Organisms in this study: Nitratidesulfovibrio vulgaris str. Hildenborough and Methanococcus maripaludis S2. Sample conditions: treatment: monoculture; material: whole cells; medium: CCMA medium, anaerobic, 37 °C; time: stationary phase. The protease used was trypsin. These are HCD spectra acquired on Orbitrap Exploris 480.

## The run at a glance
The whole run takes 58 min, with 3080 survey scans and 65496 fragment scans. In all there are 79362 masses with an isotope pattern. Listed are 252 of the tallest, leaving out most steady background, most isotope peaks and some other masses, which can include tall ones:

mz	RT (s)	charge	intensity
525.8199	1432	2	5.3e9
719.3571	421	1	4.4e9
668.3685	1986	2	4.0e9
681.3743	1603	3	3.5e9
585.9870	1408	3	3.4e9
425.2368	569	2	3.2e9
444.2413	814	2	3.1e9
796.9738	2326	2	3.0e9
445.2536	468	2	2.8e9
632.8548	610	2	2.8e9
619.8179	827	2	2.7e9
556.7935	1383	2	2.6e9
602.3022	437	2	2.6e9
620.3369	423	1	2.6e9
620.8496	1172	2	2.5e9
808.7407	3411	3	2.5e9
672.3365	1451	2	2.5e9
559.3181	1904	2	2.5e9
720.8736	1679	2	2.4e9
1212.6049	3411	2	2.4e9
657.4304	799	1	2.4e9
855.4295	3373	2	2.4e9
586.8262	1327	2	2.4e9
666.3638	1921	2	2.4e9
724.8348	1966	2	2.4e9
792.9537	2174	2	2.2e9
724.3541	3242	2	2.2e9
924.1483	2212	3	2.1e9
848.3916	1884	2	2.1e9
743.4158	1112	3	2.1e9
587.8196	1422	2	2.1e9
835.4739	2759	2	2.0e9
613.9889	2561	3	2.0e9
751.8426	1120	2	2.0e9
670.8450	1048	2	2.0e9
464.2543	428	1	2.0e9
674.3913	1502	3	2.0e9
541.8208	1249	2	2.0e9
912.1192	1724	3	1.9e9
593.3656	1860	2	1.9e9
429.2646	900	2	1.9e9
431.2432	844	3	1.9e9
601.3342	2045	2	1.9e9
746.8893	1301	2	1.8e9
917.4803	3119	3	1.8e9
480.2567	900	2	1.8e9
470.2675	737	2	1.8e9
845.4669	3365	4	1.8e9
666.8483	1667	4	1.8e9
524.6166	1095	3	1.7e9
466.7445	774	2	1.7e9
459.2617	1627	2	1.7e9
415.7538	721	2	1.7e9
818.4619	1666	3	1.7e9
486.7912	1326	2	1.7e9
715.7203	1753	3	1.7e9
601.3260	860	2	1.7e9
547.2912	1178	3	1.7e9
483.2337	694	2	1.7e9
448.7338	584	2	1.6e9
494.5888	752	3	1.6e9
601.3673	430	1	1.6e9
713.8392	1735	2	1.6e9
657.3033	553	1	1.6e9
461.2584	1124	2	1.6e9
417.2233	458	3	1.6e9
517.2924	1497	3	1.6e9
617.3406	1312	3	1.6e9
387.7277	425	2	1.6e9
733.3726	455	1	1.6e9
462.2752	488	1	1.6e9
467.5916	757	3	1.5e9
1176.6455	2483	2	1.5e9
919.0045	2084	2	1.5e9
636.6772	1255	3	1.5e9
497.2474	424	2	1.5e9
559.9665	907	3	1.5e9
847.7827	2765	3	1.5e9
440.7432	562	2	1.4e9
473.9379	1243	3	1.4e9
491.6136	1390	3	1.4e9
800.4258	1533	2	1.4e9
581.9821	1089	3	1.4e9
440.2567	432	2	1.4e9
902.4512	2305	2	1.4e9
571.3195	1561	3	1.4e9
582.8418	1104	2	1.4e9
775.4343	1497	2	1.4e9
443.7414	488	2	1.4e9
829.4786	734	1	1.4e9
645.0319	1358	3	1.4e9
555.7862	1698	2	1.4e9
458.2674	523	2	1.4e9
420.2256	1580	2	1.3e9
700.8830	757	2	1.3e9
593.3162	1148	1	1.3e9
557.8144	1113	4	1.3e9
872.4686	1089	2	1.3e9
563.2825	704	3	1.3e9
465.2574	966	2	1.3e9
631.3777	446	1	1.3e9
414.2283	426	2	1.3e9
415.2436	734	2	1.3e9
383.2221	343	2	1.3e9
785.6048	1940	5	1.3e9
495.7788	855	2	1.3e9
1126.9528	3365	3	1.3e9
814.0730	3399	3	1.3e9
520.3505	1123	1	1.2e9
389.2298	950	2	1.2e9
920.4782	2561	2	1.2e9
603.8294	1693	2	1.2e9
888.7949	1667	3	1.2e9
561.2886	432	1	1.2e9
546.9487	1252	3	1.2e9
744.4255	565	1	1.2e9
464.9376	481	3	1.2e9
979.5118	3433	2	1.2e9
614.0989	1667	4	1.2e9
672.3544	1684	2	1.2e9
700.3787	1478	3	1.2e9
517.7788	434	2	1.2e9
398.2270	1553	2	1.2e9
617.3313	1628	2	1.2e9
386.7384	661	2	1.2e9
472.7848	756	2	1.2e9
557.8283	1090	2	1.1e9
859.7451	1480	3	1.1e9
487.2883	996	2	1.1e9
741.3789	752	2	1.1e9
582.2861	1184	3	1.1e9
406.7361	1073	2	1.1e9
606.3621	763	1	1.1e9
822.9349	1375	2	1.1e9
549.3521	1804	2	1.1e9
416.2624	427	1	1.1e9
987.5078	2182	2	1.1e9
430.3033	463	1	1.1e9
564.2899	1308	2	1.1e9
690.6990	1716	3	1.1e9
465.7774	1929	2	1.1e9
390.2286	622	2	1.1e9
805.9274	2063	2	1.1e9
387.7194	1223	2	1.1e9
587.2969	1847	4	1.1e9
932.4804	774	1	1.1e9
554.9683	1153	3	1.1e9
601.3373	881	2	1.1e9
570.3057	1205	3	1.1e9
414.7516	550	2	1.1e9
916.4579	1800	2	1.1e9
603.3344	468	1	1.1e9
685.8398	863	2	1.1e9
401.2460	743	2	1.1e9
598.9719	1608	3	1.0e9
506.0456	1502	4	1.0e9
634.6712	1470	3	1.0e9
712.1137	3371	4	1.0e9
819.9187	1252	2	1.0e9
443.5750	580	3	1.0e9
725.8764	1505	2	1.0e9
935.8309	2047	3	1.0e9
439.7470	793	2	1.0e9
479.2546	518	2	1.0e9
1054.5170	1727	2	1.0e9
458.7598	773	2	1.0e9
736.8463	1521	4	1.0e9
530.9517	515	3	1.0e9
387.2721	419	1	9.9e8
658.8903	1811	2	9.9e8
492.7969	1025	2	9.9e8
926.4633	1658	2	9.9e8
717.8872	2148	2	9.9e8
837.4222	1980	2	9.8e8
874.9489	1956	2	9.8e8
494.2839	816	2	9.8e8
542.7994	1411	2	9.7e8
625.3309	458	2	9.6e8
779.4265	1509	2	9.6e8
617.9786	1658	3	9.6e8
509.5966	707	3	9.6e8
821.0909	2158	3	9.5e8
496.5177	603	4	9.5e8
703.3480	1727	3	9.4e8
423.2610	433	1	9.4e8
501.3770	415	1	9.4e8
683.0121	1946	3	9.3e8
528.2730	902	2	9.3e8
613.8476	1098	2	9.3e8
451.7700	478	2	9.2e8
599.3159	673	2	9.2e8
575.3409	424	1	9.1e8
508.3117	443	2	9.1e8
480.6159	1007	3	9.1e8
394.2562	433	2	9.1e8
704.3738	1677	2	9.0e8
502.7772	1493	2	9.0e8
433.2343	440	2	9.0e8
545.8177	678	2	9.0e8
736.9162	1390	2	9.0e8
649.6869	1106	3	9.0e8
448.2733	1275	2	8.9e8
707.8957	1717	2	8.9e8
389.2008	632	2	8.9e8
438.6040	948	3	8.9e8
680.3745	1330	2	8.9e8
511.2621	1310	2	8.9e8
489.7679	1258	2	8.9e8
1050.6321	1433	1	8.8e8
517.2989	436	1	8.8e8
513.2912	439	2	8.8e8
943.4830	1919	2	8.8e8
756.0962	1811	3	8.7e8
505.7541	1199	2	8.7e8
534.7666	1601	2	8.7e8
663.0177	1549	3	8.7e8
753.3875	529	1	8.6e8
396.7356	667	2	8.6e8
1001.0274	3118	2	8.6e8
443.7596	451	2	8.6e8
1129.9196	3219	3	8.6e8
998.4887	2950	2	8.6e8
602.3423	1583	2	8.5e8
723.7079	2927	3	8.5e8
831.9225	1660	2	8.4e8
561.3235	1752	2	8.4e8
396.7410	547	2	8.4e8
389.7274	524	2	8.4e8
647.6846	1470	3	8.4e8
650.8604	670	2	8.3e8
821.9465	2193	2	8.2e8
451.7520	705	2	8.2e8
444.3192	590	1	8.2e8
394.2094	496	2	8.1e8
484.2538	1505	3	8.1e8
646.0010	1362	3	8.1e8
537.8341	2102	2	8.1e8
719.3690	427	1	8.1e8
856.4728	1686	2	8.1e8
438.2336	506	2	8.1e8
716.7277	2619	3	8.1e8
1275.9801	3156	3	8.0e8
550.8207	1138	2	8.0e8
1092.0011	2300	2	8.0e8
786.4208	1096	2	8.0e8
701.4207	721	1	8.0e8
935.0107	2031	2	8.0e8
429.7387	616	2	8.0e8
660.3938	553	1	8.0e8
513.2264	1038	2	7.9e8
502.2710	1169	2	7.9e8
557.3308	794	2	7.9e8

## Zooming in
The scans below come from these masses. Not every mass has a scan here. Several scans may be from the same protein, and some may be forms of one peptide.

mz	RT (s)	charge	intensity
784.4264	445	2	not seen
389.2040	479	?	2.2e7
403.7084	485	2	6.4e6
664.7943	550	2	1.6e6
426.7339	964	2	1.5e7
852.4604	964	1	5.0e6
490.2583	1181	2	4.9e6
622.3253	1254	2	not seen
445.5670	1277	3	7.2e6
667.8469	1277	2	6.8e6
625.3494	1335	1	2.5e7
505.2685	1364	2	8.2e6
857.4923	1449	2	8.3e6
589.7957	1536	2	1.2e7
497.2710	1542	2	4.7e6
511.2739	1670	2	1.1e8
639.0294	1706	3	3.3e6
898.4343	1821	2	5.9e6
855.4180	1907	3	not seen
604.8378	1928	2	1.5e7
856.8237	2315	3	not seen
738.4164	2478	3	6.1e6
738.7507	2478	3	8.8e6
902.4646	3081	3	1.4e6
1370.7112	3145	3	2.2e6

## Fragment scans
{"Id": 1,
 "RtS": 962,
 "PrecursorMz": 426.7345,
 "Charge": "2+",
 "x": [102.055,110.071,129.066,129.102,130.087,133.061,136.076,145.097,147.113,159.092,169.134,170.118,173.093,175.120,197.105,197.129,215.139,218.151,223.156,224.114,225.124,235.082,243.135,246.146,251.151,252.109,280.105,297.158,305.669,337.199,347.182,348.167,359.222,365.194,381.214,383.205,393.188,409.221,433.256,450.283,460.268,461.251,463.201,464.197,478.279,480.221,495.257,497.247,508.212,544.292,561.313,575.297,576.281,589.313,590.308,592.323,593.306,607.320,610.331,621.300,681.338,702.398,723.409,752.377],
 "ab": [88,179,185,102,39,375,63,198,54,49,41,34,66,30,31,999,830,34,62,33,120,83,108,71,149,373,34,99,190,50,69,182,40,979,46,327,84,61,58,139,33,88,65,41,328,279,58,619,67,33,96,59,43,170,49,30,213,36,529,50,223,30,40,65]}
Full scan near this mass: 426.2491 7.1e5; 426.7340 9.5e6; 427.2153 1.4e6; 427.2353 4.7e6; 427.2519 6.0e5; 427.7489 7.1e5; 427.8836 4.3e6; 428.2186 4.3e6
Peptide: EILNHIN - 99%
Source protein: phosphoserine phosphatase (serB, Q6LZT2)
Matched peaks:
a1+	102.06
imm(H)	110.07
y1+	133.06
a2+	215.14
HI-CO internal	223.16
NH-CO internal	224.11
b2-H2O+	225.12
b2+	243.14
y2+	246.15
HI internal	251.15
NH internal	252.11
y5-NH3++	297.16
y5++	305.67
y3-H2O+	365.19
y3+	383.21
ILNH internal	478.28
y4-NH3+	480.22
y4+	497.25
b5-H2O+	589.31
y5-NH3+	593.31
b5+	607.32
y5+	610.33
b6-H2O+	702.40
y6+	723.41
Likely also present: TAWNYAK, charge 2, m/z 427.21; its peaks: y1+ 147.11, b2+ 173.09, y2+ 218.15, y3+ 381.21, y4+ 495.26, y5+ 681.34, y6+ 752.38

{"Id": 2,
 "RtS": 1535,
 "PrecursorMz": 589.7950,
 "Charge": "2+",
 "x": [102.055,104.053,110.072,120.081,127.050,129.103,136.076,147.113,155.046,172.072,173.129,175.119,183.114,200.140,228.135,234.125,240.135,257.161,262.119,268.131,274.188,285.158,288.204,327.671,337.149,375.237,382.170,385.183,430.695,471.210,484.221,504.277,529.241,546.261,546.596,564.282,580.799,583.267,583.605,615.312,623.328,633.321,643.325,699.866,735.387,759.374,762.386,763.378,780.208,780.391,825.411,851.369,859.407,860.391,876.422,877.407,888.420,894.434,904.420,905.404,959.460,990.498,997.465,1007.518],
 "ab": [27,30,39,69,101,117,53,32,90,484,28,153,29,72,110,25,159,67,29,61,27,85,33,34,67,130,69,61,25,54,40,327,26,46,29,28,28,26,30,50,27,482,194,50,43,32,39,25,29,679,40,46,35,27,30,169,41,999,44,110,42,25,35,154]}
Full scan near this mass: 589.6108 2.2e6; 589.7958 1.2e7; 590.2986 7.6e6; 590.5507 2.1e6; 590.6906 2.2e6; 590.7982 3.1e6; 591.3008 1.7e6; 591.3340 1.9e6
Peptide: GNINFEESLR - 99%
Source protein: phosphoserine phosphatase (serB, Q6LZT2)
Matched peaks:
imm(E)	102.06
imm(F)	120.08
b2-NH3+	155.05
b2+	172.07
y1+	175.12
NI-CO internal	200.14
NI internal	228.14
NF-CO internal	234.13
a3+	257.16
NF internal	262.12
b3-NH3+	268.13
b3+	285.16
y2+	288.20
y3+	375.24
b4-NH3+	382.17
y4+	504.28
b5-NH3+	529.24
y5-H2O+	615.31
y5+	633.32
y6-H2O+	762.39
y6+	780.39
y7-H2O+	876.42
y7-NH3+	877.41
y7+	894.43
y8-NH3+	990.50
y8+	1007.52

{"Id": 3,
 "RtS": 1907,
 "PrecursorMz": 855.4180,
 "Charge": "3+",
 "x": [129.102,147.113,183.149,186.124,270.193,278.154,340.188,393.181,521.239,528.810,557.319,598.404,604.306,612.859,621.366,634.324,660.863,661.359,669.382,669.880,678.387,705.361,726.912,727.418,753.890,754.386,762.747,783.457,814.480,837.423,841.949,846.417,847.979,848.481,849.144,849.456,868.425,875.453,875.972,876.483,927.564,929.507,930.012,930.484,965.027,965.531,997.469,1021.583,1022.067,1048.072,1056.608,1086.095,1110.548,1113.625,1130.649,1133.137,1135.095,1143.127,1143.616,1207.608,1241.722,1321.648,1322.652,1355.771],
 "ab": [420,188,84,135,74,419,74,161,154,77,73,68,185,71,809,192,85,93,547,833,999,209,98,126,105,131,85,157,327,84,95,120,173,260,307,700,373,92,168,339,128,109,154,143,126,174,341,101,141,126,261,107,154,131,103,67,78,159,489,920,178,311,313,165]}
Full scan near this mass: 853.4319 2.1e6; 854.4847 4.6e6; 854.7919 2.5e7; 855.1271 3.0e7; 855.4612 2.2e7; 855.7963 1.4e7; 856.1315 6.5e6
Peptide: unidentified

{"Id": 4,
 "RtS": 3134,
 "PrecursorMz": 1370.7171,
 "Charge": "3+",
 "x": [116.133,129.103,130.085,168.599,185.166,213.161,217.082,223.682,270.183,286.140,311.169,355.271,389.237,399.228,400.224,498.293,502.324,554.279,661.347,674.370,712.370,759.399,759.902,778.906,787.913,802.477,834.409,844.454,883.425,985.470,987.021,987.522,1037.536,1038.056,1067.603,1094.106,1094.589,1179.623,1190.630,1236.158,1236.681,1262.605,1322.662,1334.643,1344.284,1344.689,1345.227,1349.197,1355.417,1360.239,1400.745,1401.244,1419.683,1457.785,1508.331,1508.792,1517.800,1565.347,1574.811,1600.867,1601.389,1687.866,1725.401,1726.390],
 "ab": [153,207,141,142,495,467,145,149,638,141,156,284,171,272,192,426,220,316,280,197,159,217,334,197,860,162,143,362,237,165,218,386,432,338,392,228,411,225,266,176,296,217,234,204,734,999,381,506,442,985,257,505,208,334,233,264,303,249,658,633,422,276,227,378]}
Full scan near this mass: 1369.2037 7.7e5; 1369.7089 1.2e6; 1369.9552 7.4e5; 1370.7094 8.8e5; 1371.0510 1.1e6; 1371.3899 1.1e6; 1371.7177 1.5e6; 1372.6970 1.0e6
Peptide: VLGLDYSYANTLLSENGILTGEVIGPVMSETAKGDILEK - 90%
Source protein: phosphoserine phosphatase (serB, Q6LZT2)
Matched peaks:
y1-H2O+	129.10
y1-NH3+	130.09
a2+	185.17
b2+	213.16
b3+	270.18
GLD internal	286.14
y3+	389.24
LGLD internal	399.23
b5+	498.29
y4+	502.32
b6+	661.35
y6+	674.37
y14++	759.40
y14++ iso1	759.90
y15-H2O++	778.91
y15++	787.91
y7+	802.48
y16++	844.45
y19++	987.02
y19++ iso1	987.52
y20++	1037.54
y11+	1190.63
y24++	1236.16
y27++	1400.75
y27++ iso1	1401.24
y14+	1517.80
y15+	1574.81
y16+	1687.87
y33++	1725.40

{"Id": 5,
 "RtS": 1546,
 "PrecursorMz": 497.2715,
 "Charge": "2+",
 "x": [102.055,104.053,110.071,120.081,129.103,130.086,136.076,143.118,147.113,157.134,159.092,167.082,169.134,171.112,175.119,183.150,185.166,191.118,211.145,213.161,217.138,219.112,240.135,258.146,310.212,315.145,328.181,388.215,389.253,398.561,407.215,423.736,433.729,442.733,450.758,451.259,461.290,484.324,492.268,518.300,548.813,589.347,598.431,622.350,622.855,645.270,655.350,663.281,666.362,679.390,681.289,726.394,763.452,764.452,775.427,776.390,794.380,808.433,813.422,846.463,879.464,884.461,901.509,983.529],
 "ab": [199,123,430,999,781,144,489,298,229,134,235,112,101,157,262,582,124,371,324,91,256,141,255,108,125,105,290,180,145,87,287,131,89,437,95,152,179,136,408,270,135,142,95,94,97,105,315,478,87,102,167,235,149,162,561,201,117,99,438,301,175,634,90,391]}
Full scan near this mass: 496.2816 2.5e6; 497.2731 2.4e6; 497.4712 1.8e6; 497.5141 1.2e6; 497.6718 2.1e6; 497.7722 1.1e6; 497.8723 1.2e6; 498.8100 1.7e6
Peptide: FAWQWKK - 98%
Source protein: Large ribosomal subunit protein eL37 (rpl37e, Q6LY46)
Matched peaks:
imm(F)	120.08
y1-H2O+	129.10
y1-NH3+	130.09
y1+	147.11
imm(W)	159.09
a2+	191.12
b2+	219.11
y5++	388.22
y6++	423.74
y3+	461.29
y4+	589.35
y5+	775.43
y6+	846.46
Likely also present: EMEKYIPIVASAHETIR, charge 4, m/z 497.52; its peaks: y1+ 175.12, y3+ 389.25, y5+ 655.35, b5+ 681.29, y6+ 726.39, b6+ 794.38, y7+ 813.42, y8+ 884.46, y9+ 983.53

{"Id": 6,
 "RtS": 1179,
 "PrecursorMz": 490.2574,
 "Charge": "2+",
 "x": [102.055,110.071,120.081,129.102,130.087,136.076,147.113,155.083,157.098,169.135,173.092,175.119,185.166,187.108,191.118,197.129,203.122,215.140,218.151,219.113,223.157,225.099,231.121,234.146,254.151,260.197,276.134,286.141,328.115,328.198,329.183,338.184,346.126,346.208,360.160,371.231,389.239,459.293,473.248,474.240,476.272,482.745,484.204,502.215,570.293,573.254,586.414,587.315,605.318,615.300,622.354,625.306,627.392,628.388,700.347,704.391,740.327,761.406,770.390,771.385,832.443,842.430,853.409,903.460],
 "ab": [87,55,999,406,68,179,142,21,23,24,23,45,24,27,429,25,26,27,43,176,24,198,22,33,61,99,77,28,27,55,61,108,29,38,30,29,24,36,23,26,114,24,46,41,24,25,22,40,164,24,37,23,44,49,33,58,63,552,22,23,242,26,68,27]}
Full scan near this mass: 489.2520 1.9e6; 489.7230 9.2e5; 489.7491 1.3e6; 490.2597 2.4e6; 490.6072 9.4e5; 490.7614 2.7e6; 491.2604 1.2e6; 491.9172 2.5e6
Peptide: FAGVESEIK - 90%
Source protein: phosphoserine phosphatase (serB, Q6LZT2)
Matched peaks:
imm(E)	102.06
imm(F)	120.08
y1-H2O+	129.10
y1-NH3+	130.09
y1+	147.11
GV internal	157.10
a2+	191.12
b2+	219.11
y2+	260.20
b3+	276.13
GVE internal	286.14
ESE-H2O internal	328.12
ESE internal	346.13
y3-H2O+	371.23
y3+	389.24
y4+	476.27
y5+	605.32
y7+	761.41
y8+	832.44

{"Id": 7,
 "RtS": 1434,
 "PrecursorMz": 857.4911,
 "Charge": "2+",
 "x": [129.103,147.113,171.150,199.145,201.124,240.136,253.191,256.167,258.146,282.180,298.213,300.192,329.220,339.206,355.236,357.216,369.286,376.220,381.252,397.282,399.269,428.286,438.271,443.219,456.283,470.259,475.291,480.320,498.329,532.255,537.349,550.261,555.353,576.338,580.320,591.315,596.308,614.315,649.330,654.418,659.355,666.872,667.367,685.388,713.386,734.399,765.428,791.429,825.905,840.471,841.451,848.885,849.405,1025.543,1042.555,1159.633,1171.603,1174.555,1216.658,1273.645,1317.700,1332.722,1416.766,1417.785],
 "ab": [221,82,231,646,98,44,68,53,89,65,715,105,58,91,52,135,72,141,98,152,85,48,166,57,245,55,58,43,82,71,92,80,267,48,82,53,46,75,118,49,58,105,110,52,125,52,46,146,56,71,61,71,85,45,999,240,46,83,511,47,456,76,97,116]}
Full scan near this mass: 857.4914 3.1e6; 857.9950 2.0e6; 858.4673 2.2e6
Peptide: no peptide assigned

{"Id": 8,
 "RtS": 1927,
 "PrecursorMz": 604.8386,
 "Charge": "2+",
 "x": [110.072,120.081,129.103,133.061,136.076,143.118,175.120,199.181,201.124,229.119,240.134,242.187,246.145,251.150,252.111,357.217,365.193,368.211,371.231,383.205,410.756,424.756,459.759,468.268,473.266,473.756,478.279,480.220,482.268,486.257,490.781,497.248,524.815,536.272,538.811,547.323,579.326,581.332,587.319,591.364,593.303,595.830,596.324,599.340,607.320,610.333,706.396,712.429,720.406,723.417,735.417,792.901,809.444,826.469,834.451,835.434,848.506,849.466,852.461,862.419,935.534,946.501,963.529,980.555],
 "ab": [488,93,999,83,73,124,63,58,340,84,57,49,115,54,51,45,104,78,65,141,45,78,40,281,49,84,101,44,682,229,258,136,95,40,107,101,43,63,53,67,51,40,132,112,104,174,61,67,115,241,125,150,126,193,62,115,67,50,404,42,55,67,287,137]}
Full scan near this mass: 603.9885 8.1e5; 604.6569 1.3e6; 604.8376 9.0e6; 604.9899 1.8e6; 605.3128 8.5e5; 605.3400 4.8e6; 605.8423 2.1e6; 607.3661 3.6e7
Compared with scan 1, the neutral mass is about 356.21 Da heavier. The peaks in common include that scan's y1+, y2+, y3+, y4+, y5+ and y6+. Moved by the same mass: scan 1's b2+ to 599.34 (b5+ here), b5+ to 963.53 (b8+ here).
Peptide: DLKEILNHIN - 99%
Source protein: phosphoserine phosphatase (serB, Q6LZT2)
Matched peaks:
imm(H)	110.07
y1+	133.06
a2+	201.12
b2+	229.12
LK internal	242.19
y2+	246.15
HI internal	251.15
NH internal	252.11
b3+	357.22
y3-H2O+	365.19
LKE internal	371.23
y3+	383.21
b8-H2O++	473.27
b8-NH3++	473.76
ILNH internal	478.28
y4-NH3+	480.22
b8++	482.27
b4+	486.26
y8++	490.78
y4+	497.25
b9++	538.81
y9++	547.32
b5-H2O+	581.33
y5-NH3+	593.30
precursor-H2O++	595.83
precursor-NH3++	596.32
b5+	599.34
y5+	610.33
y6-NH3+	706.40
b6+	712.43
y6+	723.42
b7-NH3+	809.44
b7+	826.47
y7-H2O+	834.45
y7-NH3+	835.43
y7+	852.46
a8+	935.53
b8-NH3+	946.50
b8+	963.53
y8+	980.56

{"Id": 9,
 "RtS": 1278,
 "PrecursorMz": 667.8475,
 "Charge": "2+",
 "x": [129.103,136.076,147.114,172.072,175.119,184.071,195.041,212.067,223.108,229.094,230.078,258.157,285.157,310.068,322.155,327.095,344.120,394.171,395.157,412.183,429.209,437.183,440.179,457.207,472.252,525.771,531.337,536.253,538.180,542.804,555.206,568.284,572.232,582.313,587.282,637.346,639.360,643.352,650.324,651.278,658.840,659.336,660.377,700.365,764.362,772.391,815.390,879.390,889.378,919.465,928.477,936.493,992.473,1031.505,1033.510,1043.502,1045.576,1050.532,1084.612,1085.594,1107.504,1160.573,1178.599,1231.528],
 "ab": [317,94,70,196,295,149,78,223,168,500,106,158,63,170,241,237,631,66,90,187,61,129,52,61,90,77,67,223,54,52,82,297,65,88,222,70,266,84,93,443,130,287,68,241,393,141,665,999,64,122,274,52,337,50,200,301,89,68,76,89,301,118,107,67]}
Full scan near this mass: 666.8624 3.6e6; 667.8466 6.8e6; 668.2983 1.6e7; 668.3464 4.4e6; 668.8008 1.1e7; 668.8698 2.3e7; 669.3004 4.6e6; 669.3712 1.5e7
Relative to scan 2, this peptide measures about 156.11 Da heavier. The peaks in common include that scan's b2+, b3+ and y1+. Moved by the same mass: scan 2's y3+ to 531.34 (y4+ here), y4+ to 660.38 (y5+ here), y6+ to 936.49 (y7+ here), y7+ to 1050.53 (y8+ here).
Peptide: GNINFEESLRR - 99%
Source protein: phosphoserine phosphatase (serB, Q6LZT2)
Matched peaks:
b2+	172.07
y1+	175.12
b3+	285.16
y8++	525.77
y4+	531.34
y9++	582.31
y5-NH3+	643.35
precursor-H2O++	658.84
precursor-NH3++	659.34
y5+	660.38
y6-NH3+	772.39
y7-NH3+	919.47
y7+	936.49
y8-NH3+	1033.51
y8+	1050.53
b10+	1160.57

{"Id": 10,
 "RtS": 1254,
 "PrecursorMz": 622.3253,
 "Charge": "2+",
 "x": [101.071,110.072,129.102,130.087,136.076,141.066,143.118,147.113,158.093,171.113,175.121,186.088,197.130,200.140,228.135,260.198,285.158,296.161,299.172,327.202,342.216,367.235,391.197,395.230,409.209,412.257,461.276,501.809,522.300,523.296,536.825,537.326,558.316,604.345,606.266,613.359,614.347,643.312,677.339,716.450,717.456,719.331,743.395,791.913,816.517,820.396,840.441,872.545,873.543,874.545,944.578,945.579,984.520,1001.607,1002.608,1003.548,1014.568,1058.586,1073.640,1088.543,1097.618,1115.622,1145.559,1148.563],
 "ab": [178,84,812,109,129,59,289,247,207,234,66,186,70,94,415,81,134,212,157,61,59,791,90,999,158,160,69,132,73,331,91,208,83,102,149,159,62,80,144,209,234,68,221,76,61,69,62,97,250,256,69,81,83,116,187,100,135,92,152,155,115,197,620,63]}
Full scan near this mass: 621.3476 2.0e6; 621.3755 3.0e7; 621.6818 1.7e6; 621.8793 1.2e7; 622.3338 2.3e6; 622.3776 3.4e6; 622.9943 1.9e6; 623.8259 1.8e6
Peptide: not identified

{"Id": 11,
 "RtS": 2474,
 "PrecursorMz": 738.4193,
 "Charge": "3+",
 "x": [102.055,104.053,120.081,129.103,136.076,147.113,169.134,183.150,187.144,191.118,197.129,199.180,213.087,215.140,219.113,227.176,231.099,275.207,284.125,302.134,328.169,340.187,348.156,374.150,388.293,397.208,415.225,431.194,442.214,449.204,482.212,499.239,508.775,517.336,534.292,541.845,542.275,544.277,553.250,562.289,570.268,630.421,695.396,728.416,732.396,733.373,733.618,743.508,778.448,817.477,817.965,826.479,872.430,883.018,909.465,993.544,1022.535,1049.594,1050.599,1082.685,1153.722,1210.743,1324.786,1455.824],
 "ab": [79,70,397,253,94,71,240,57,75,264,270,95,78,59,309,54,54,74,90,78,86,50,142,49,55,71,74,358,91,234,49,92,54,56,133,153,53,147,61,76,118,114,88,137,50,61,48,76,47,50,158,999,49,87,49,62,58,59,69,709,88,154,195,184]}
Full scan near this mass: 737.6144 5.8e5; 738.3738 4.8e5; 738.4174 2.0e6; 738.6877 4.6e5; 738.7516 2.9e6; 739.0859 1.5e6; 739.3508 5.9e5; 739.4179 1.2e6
Peptide: FAETIPVMNGAPELILELKK - 99%
Source protein: phosphoserine phosphatase (serB, Q6LZT2)
Matched peaks:
imm(E)	102.06
imm(M)	104.05
imm(F)	120.08
y1-H2O+	129.10
y1+	147.11
PV-CO internal	169.13
TI-CO internal	187.14
a2+	191.12
PV internal	197.13
LI-CO internal	199.18
ET-H2O internal	213.09
TI internal	215.14
b2+	219.11
LI internal	227.18
ET internal	231.10
y2+	275.21
AET-H2O internal	284.13
AET internal	302.13
PVM internal	328.17
PEL internal	340.19
b3+	348.16
MNGA internal	374.15
y3+	388.29
b4-H2O+	431.19
PVMN internal	442.21
b4+	449.20
y4+	517.34
a5+	534.29
y9++	541.85
b5-H2O+	544.28
b5+	562.29
PVMNGA internal	570.27
y5+	630.42
PELILE internal	695.40
y13++	728.42
y6+	743.51
y15-H2O++	817.48
y15-NH3++	817.97
y15++	826.48
y16++	883.02
y9+	1082.69
y10+	1153.72
y11+	1210.74
y12+	1324.79
y13+	1455.82

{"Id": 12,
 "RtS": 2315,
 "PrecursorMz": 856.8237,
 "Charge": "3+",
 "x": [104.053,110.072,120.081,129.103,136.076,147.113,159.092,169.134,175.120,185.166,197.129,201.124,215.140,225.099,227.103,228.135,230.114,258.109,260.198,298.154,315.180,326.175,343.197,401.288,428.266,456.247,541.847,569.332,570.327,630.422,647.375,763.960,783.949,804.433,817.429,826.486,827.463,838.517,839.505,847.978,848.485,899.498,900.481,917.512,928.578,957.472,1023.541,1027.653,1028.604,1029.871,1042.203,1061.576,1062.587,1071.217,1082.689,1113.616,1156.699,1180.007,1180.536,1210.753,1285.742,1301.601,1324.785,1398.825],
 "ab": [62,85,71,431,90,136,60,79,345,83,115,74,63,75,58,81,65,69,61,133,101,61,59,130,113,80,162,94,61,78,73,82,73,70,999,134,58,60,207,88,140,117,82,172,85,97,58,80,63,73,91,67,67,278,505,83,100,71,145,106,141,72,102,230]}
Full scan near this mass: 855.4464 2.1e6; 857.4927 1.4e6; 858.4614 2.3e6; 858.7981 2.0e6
Against scan 11, the neutral mass is about 355.21 Da heavier. Shared peaks include scan 11's y1+, y5+, y9+, y9++, y11+, y12+ and y15++. Moved by the same mass: scan 11's b4+ to 804.43 (b7+ here), b5+ to 917.51 (b8+ here).
Peptide: LNKFAETIPVMNGAPELILELKK - 90%
Source protein: phosphoserine phosphatase (serB, Q6LZT2)
Matched peaks:
imm(M)	104.05
imm(F)	120.08
y1-H2O+	129.10
y1+	147.11
b2+	228.14
y9++	541.85
y5+	630.42
b7+	804.43
y15++	826.49
b8-H2O+	899.50
b8-NH3+	900.48
b8+	917.51
y9+	1082.69
b10+	1113.62
y11+	1210.75
y12+	1324.79

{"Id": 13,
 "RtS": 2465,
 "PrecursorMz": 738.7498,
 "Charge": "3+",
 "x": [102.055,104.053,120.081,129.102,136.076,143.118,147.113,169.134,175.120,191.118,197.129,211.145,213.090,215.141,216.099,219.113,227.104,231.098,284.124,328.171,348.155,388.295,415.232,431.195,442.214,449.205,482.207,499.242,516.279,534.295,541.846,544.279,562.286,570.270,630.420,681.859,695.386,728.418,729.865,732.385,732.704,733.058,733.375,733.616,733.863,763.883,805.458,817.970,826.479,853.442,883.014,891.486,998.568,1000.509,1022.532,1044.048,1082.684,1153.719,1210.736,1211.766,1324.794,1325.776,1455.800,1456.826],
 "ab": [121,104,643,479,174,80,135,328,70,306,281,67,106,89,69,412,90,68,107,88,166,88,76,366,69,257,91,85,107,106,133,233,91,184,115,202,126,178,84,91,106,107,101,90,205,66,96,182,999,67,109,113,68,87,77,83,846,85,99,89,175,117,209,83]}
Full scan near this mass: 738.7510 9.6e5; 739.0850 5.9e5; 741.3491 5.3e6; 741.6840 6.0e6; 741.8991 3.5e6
Peptide: FAETIPVMNGAPELILELKK as its M+1 isotope - 99%
Source protein: phosphoserine phosphatase (serB, Q6LZT2)
Matched peaks:
imm(E)	102.06
imm(M)	104.05
imm(F)	120.08
y1-H2O+	129.10
y1+	147.11
PV-CO internal	169.13
a2+	191.12
PV internal	197.13
IP internal	211.15
TI internal	215.14
b2+	219.11
PE internal	227.10
ET internal	231.10
PVM internal	328.17
b3+	348.16
y3+	388.30
b4-H2O+	431.20
PVMN internal	442.21
b4+	449.21
a5+	534.30
y9++	541.85
b5-H2O+	544.28
b5+	562.29
PVMNGA internal	570.27
y5+	630.42
y13++	728.42
y15-NH3++	817.97
y15++	826.48
y16++	883.01
y9+	1082.68
y10+	1153.72
y11+	1210.74
y12+	1324.79

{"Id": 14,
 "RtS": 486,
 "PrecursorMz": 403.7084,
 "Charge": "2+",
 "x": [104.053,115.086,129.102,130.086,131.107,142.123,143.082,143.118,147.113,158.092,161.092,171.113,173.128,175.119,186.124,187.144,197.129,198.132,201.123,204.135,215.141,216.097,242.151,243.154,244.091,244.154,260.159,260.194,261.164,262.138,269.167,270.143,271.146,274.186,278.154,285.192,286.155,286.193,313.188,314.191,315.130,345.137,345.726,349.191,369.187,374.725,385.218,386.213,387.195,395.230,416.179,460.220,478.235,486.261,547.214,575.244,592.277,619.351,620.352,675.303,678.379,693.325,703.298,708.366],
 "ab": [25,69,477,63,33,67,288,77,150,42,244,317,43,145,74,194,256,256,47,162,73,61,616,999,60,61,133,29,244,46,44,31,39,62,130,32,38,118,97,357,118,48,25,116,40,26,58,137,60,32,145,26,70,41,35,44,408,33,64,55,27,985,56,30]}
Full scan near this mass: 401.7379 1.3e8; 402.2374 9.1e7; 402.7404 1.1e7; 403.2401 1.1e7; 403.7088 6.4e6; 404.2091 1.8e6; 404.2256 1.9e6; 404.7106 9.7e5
Peptide: ITNEAMK - 98%
Source protein: phosphoserine phosphatase (serB, Q6LZT2)
Matched peaks:
imm(M)	104.05
y1-H2O+	129.10
y1-NH3+	130.09
y1+	147.11
a2+	187.14
b2-H2O+	197.13
b2+	215.14
y2+	278.15
NEA internal	315.13
y3+	349.19
TNEA internal	416.18
y4-H2O+	460.22
y4+	478.24
y5+	592.28
y6+	693.33

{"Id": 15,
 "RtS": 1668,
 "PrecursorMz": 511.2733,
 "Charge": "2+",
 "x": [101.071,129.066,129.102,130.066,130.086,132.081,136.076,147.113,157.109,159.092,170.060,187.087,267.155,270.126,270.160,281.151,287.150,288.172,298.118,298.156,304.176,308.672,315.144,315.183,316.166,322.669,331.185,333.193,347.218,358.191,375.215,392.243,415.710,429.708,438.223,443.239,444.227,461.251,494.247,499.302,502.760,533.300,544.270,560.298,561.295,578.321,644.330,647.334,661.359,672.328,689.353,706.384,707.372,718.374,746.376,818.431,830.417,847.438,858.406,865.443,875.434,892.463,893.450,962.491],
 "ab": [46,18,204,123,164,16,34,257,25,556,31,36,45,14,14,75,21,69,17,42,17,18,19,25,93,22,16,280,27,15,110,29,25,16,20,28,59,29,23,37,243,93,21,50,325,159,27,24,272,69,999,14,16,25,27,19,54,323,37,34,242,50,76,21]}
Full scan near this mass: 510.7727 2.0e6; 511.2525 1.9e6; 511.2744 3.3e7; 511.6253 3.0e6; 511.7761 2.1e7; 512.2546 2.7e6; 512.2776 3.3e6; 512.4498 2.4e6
Peptide: RFAWQWK - 99%
Source protein: Large ribosomal subunit protein eL37 (rpl37e, Q6LY46)
Matched peaks:
imm(Q)	101.07
y1-H2O+	129.10
y1-NH3+	130.09
y1+	147.11
imm(W)	159.09
b4++	281.15
b2-NH3+	287.15
b2+	304.18
WQ internal	315.14
y2-H2O+	315.18
y2-NH3+	316.17
y2+	333.19
a3+	347.22
b3-NH3+	358.19
b3+	375.22
b6-NH3++	429.71
b6++	438.22
y3-H2O+	443.24
y3-NH3+	444.23
y3+	461.25
precursor-NH3++	502.76
a4+	533.30
b4-NH3+	544.27
b4+	561.30
y4+	647.33
a5+	661.36
b5-NH3+	672.33
b5+	689.35
y5+	718.37
a6+	847.44
b6-NH3+	858.41
y6+	865.44
b6+	875.43

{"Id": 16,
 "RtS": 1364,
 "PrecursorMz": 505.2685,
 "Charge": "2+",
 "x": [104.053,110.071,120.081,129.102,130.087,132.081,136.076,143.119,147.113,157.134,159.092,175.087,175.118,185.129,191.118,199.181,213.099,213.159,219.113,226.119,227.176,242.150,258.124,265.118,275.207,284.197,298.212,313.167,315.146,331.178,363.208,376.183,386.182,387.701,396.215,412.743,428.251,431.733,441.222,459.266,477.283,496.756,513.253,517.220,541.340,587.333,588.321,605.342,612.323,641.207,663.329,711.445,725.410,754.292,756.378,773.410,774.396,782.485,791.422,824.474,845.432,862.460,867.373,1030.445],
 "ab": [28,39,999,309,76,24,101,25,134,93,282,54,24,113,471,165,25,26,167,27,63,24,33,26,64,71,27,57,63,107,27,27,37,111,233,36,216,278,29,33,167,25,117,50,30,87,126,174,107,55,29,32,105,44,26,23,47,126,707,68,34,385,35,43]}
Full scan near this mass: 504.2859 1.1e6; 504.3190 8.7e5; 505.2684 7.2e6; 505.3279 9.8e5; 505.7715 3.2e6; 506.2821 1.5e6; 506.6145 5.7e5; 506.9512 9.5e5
Relative to scan 5, the neutral mass is about 15.99 Da heavier. Shared peaks include scan 5's b2+ and y1+. Shifted by that mass, divided by the ion's charge: that scan's y3+ to 477.28, y4+ to 605.34, y5+ to 791.42, y5++ to 396.22, y6+ to 862.46.
Peptide: FAWQW[+15.9949]KK - 90%
Source protein: Large ribosomal subunit protein eL37 (rpl37e, Q6LY46)
Matched peaks:
imm(F)	120.08
y1-H2O+	129.10
y1-NH3+	130.09
y1+	147.11
imm(W)	159.09
a2+	191.12
b2+	219.11
AW internal	258.12
y2+	275.21
WQ internal	315.15
W[+15.9949]K internal	331.18
AWQ internal	386.18
y5-NH3++	387.70
y5++	396.22
y6++	431.73
y3+	477.28
precursor-NH3++	496.76
WQW[+15.9949] internal	517.22
y4-H2O+	587.33
y4-NH3+	588.32
y4+	605.34
y5-NH3+	774.40
y5+	791.42
y6-NH3+	845.43
y6+	862.46

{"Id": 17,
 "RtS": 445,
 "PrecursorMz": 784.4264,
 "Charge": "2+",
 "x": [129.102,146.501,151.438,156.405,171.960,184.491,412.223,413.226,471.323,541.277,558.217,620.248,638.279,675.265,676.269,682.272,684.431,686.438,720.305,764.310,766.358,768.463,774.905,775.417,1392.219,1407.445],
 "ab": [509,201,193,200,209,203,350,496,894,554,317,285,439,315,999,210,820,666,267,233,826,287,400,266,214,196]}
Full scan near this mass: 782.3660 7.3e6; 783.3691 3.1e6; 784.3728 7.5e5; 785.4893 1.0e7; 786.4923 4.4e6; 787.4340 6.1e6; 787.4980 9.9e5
Peptide: unknown

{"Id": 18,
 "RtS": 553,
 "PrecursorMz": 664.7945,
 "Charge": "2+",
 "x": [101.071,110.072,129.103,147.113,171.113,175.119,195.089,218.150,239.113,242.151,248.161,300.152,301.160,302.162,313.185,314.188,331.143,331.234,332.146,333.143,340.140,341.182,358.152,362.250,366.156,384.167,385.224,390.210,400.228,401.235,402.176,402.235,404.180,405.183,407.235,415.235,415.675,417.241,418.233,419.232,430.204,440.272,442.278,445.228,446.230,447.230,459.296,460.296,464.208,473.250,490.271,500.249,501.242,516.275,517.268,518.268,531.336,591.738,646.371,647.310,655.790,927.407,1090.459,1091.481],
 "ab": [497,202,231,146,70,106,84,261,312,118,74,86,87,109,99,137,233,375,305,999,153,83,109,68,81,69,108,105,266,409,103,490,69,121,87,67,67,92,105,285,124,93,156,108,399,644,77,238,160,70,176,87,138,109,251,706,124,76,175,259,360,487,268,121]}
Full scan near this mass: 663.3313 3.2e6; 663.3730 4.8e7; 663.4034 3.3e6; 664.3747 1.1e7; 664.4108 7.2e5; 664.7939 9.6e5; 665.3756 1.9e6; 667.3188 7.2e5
Peptide: unknown

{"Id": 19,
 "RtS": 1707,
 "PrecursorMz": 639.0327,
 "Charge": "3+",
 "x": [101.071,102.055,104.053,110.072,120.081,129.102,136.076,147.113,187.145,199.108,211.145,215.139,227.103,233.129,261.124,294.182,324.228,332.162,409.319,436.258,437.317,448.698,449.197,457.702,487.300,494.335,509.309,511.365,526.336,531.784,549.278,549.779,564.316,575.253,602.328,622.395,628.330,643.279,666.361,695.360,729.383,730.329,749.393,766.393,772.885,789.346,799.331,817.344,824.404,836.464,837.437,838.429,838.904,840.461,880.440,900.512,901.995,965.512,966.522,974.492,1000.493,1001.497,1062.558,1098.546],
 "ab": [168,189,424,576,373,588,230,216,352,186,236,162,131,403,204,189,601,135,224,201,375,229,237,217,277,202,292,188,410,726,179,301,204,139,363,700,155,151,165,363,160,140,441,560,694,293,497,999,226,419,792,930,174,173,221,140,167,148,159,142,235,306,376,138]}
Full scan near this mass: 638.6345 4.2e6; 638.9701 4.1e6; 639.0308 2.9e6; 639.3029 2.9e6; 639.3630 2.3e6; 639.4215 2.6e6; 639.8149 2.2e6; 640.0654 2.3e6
Peptide: no reliable match
Part of the spectrum fits: NQRDESSPYAAMQAAFK, charge 3, m/z 638.63; its peaks: y1+ 147.11, y2+ 294.18, y4+ 436.26, y5+ 564.32, b5+ 643.28, y7+ 766.39, b7+ 817.34, y9+ 1000.49

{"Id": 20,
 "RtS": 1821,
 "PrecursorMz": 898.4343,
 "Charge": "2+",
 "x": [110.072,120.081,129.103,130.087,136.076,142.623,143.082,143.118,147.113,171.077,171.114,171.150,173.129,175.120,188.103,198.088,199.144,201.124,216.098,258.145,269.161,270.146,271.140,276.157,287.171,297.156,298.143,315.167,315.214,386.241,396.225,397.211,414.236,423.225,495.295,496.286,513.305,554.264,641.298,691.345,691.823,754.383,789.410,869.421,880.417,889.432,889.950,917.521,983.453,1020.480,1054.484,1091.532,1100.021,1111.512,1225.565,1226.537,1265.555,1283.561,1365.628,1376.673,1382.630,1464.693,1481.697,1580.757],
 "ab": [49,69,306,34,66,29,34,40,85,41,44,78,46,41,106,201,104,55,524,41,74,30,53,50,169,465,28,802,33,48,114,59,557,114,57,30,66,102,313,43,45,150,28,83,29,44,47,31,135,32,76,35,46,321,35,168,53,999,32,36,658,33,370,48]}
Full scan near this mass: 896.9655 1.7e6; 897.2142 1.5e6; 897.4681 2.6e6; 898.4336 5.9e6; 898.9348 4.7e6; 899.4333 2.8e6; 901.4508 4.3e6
Peptide: NTVVVGDGANDISMFEK - 99%
Source protein: phosphoserine phosphatase (serB, Q6LZT2)
Matched peaks:
imm(F)	120.08
y1-H2O+	129.10
y1-NH3+	130.09
y1+	147.11
VV-CO internal	171.15
TV-CO internal	173.13
a2+	188.10
b2-H2O+	198.09
VV internal	199.14
TV internal	201.12
b2+	216.10
y2-H2O+	258.15
y2+	276.16
a3+	287.17
b3-H2O+	297.16
b3-NH3+	298.14
b3+	315.17
a4+	386.24
b4-H2O+	396.23
b4-NH3+	397.21
b4+	414.24
y3+	423.23
b5-H2O+	495.30
b5+	513.31
y4+	554.26
y5+	641.30
y13++	691.82
y6+	754.38
precursor-H2O++	889.43
y8+	983.45
y9+	1054.48
y10+	1111.51
b13-NH3+	1225.57
y11+	1226.54
y12-H2O+	1265.56
y12+	1283.56
y13+	1382.63
y14+	1481.70
y15+	1580.76

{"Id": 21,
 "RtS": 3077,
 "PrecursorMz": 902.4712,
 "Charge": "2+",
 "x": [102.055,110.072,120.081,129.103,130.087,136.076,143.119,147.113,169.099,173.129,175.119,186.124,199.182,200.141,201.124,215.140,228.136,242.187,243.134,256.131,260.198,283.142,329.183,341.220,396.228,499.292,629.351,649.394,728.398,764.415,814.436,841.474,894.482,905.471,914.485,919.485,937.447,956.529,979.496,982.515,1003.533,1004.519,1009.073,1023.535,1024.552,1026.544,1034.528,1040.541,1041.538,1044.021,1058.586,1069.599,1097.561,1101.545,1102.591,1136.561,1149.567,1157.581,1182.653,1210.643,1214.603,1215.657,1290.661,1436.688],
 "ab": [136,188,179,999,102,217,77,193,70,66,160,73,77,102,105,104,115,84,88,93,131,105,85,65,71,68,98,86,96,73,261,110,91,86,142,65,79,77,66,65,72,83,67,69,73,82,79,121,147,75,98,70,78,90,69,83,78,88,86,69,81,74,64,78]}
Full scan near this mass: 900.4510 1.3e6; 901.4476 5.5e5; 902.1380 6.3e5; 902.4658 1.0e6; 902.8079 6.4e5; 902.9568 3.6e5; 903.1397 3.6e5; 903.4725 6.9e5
Peptide: unknown

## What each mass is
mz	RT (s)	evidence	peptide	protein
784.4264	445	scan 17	unknown	-
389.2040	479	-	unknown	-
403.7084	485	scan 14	ITNEAMK	serB
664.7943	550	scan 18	unknown	-
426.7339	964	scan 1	EILNHIN	serB
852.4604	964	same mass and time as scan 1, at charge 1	EILNHIN	serB
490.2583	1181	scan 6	FAGVESEIK	serB
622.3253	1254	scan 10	unknown	-
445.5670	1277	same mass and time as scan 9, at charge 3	GNINFEESLRR	serB
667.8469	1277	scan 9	GNINFEESLRR	serB
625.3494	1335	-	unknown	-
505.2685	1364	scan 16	FAWQW[+15.9949]KK	rpl37e
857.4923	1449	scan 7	unknown	-
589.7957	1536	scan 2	GNINFEESLR	serB
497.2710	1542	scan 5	FAWQWKK	rpl37e
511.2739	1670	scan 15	RFAWQWK	rpl37e
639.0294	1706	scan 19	unknown	-
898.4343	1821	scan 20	NTVVVGDGANDISMFEK	serB
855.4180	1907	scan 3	unknown	-
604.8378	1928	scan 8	DLKEILNHIN	serB
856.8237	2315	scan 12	LNKFAETIPVMNGAPELILELKK	serB
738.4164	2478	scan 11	FAETIPVMNGAPELILELKK	serB
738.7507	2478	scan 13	FAETIPVMNGAPELILELKK as its M+1 isotope	serB
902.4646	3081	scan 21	unknown	-
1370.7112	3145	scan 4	VLGLDYSYANTLLSENGILTGEVIGPVMSETAKGDILEK	serB

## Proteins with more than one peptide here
- Scans 1, 2, 4, 6, 8, 9, 11, 12, 13, 14 and 20: 10 peptides of phosphoserine phosphatase (serB, Q6LZT2). These scans cover residues 30-38, 40-57, 70-92, 114-152, 163-179 and 204-213 of its 213 residues.
- Scans 5, 15 and 16: 2 peptides of Large ribosomal subunit protein eL37 (rpl37e, Q6LY46). These scans cover residues 48-55 of its 64 residues.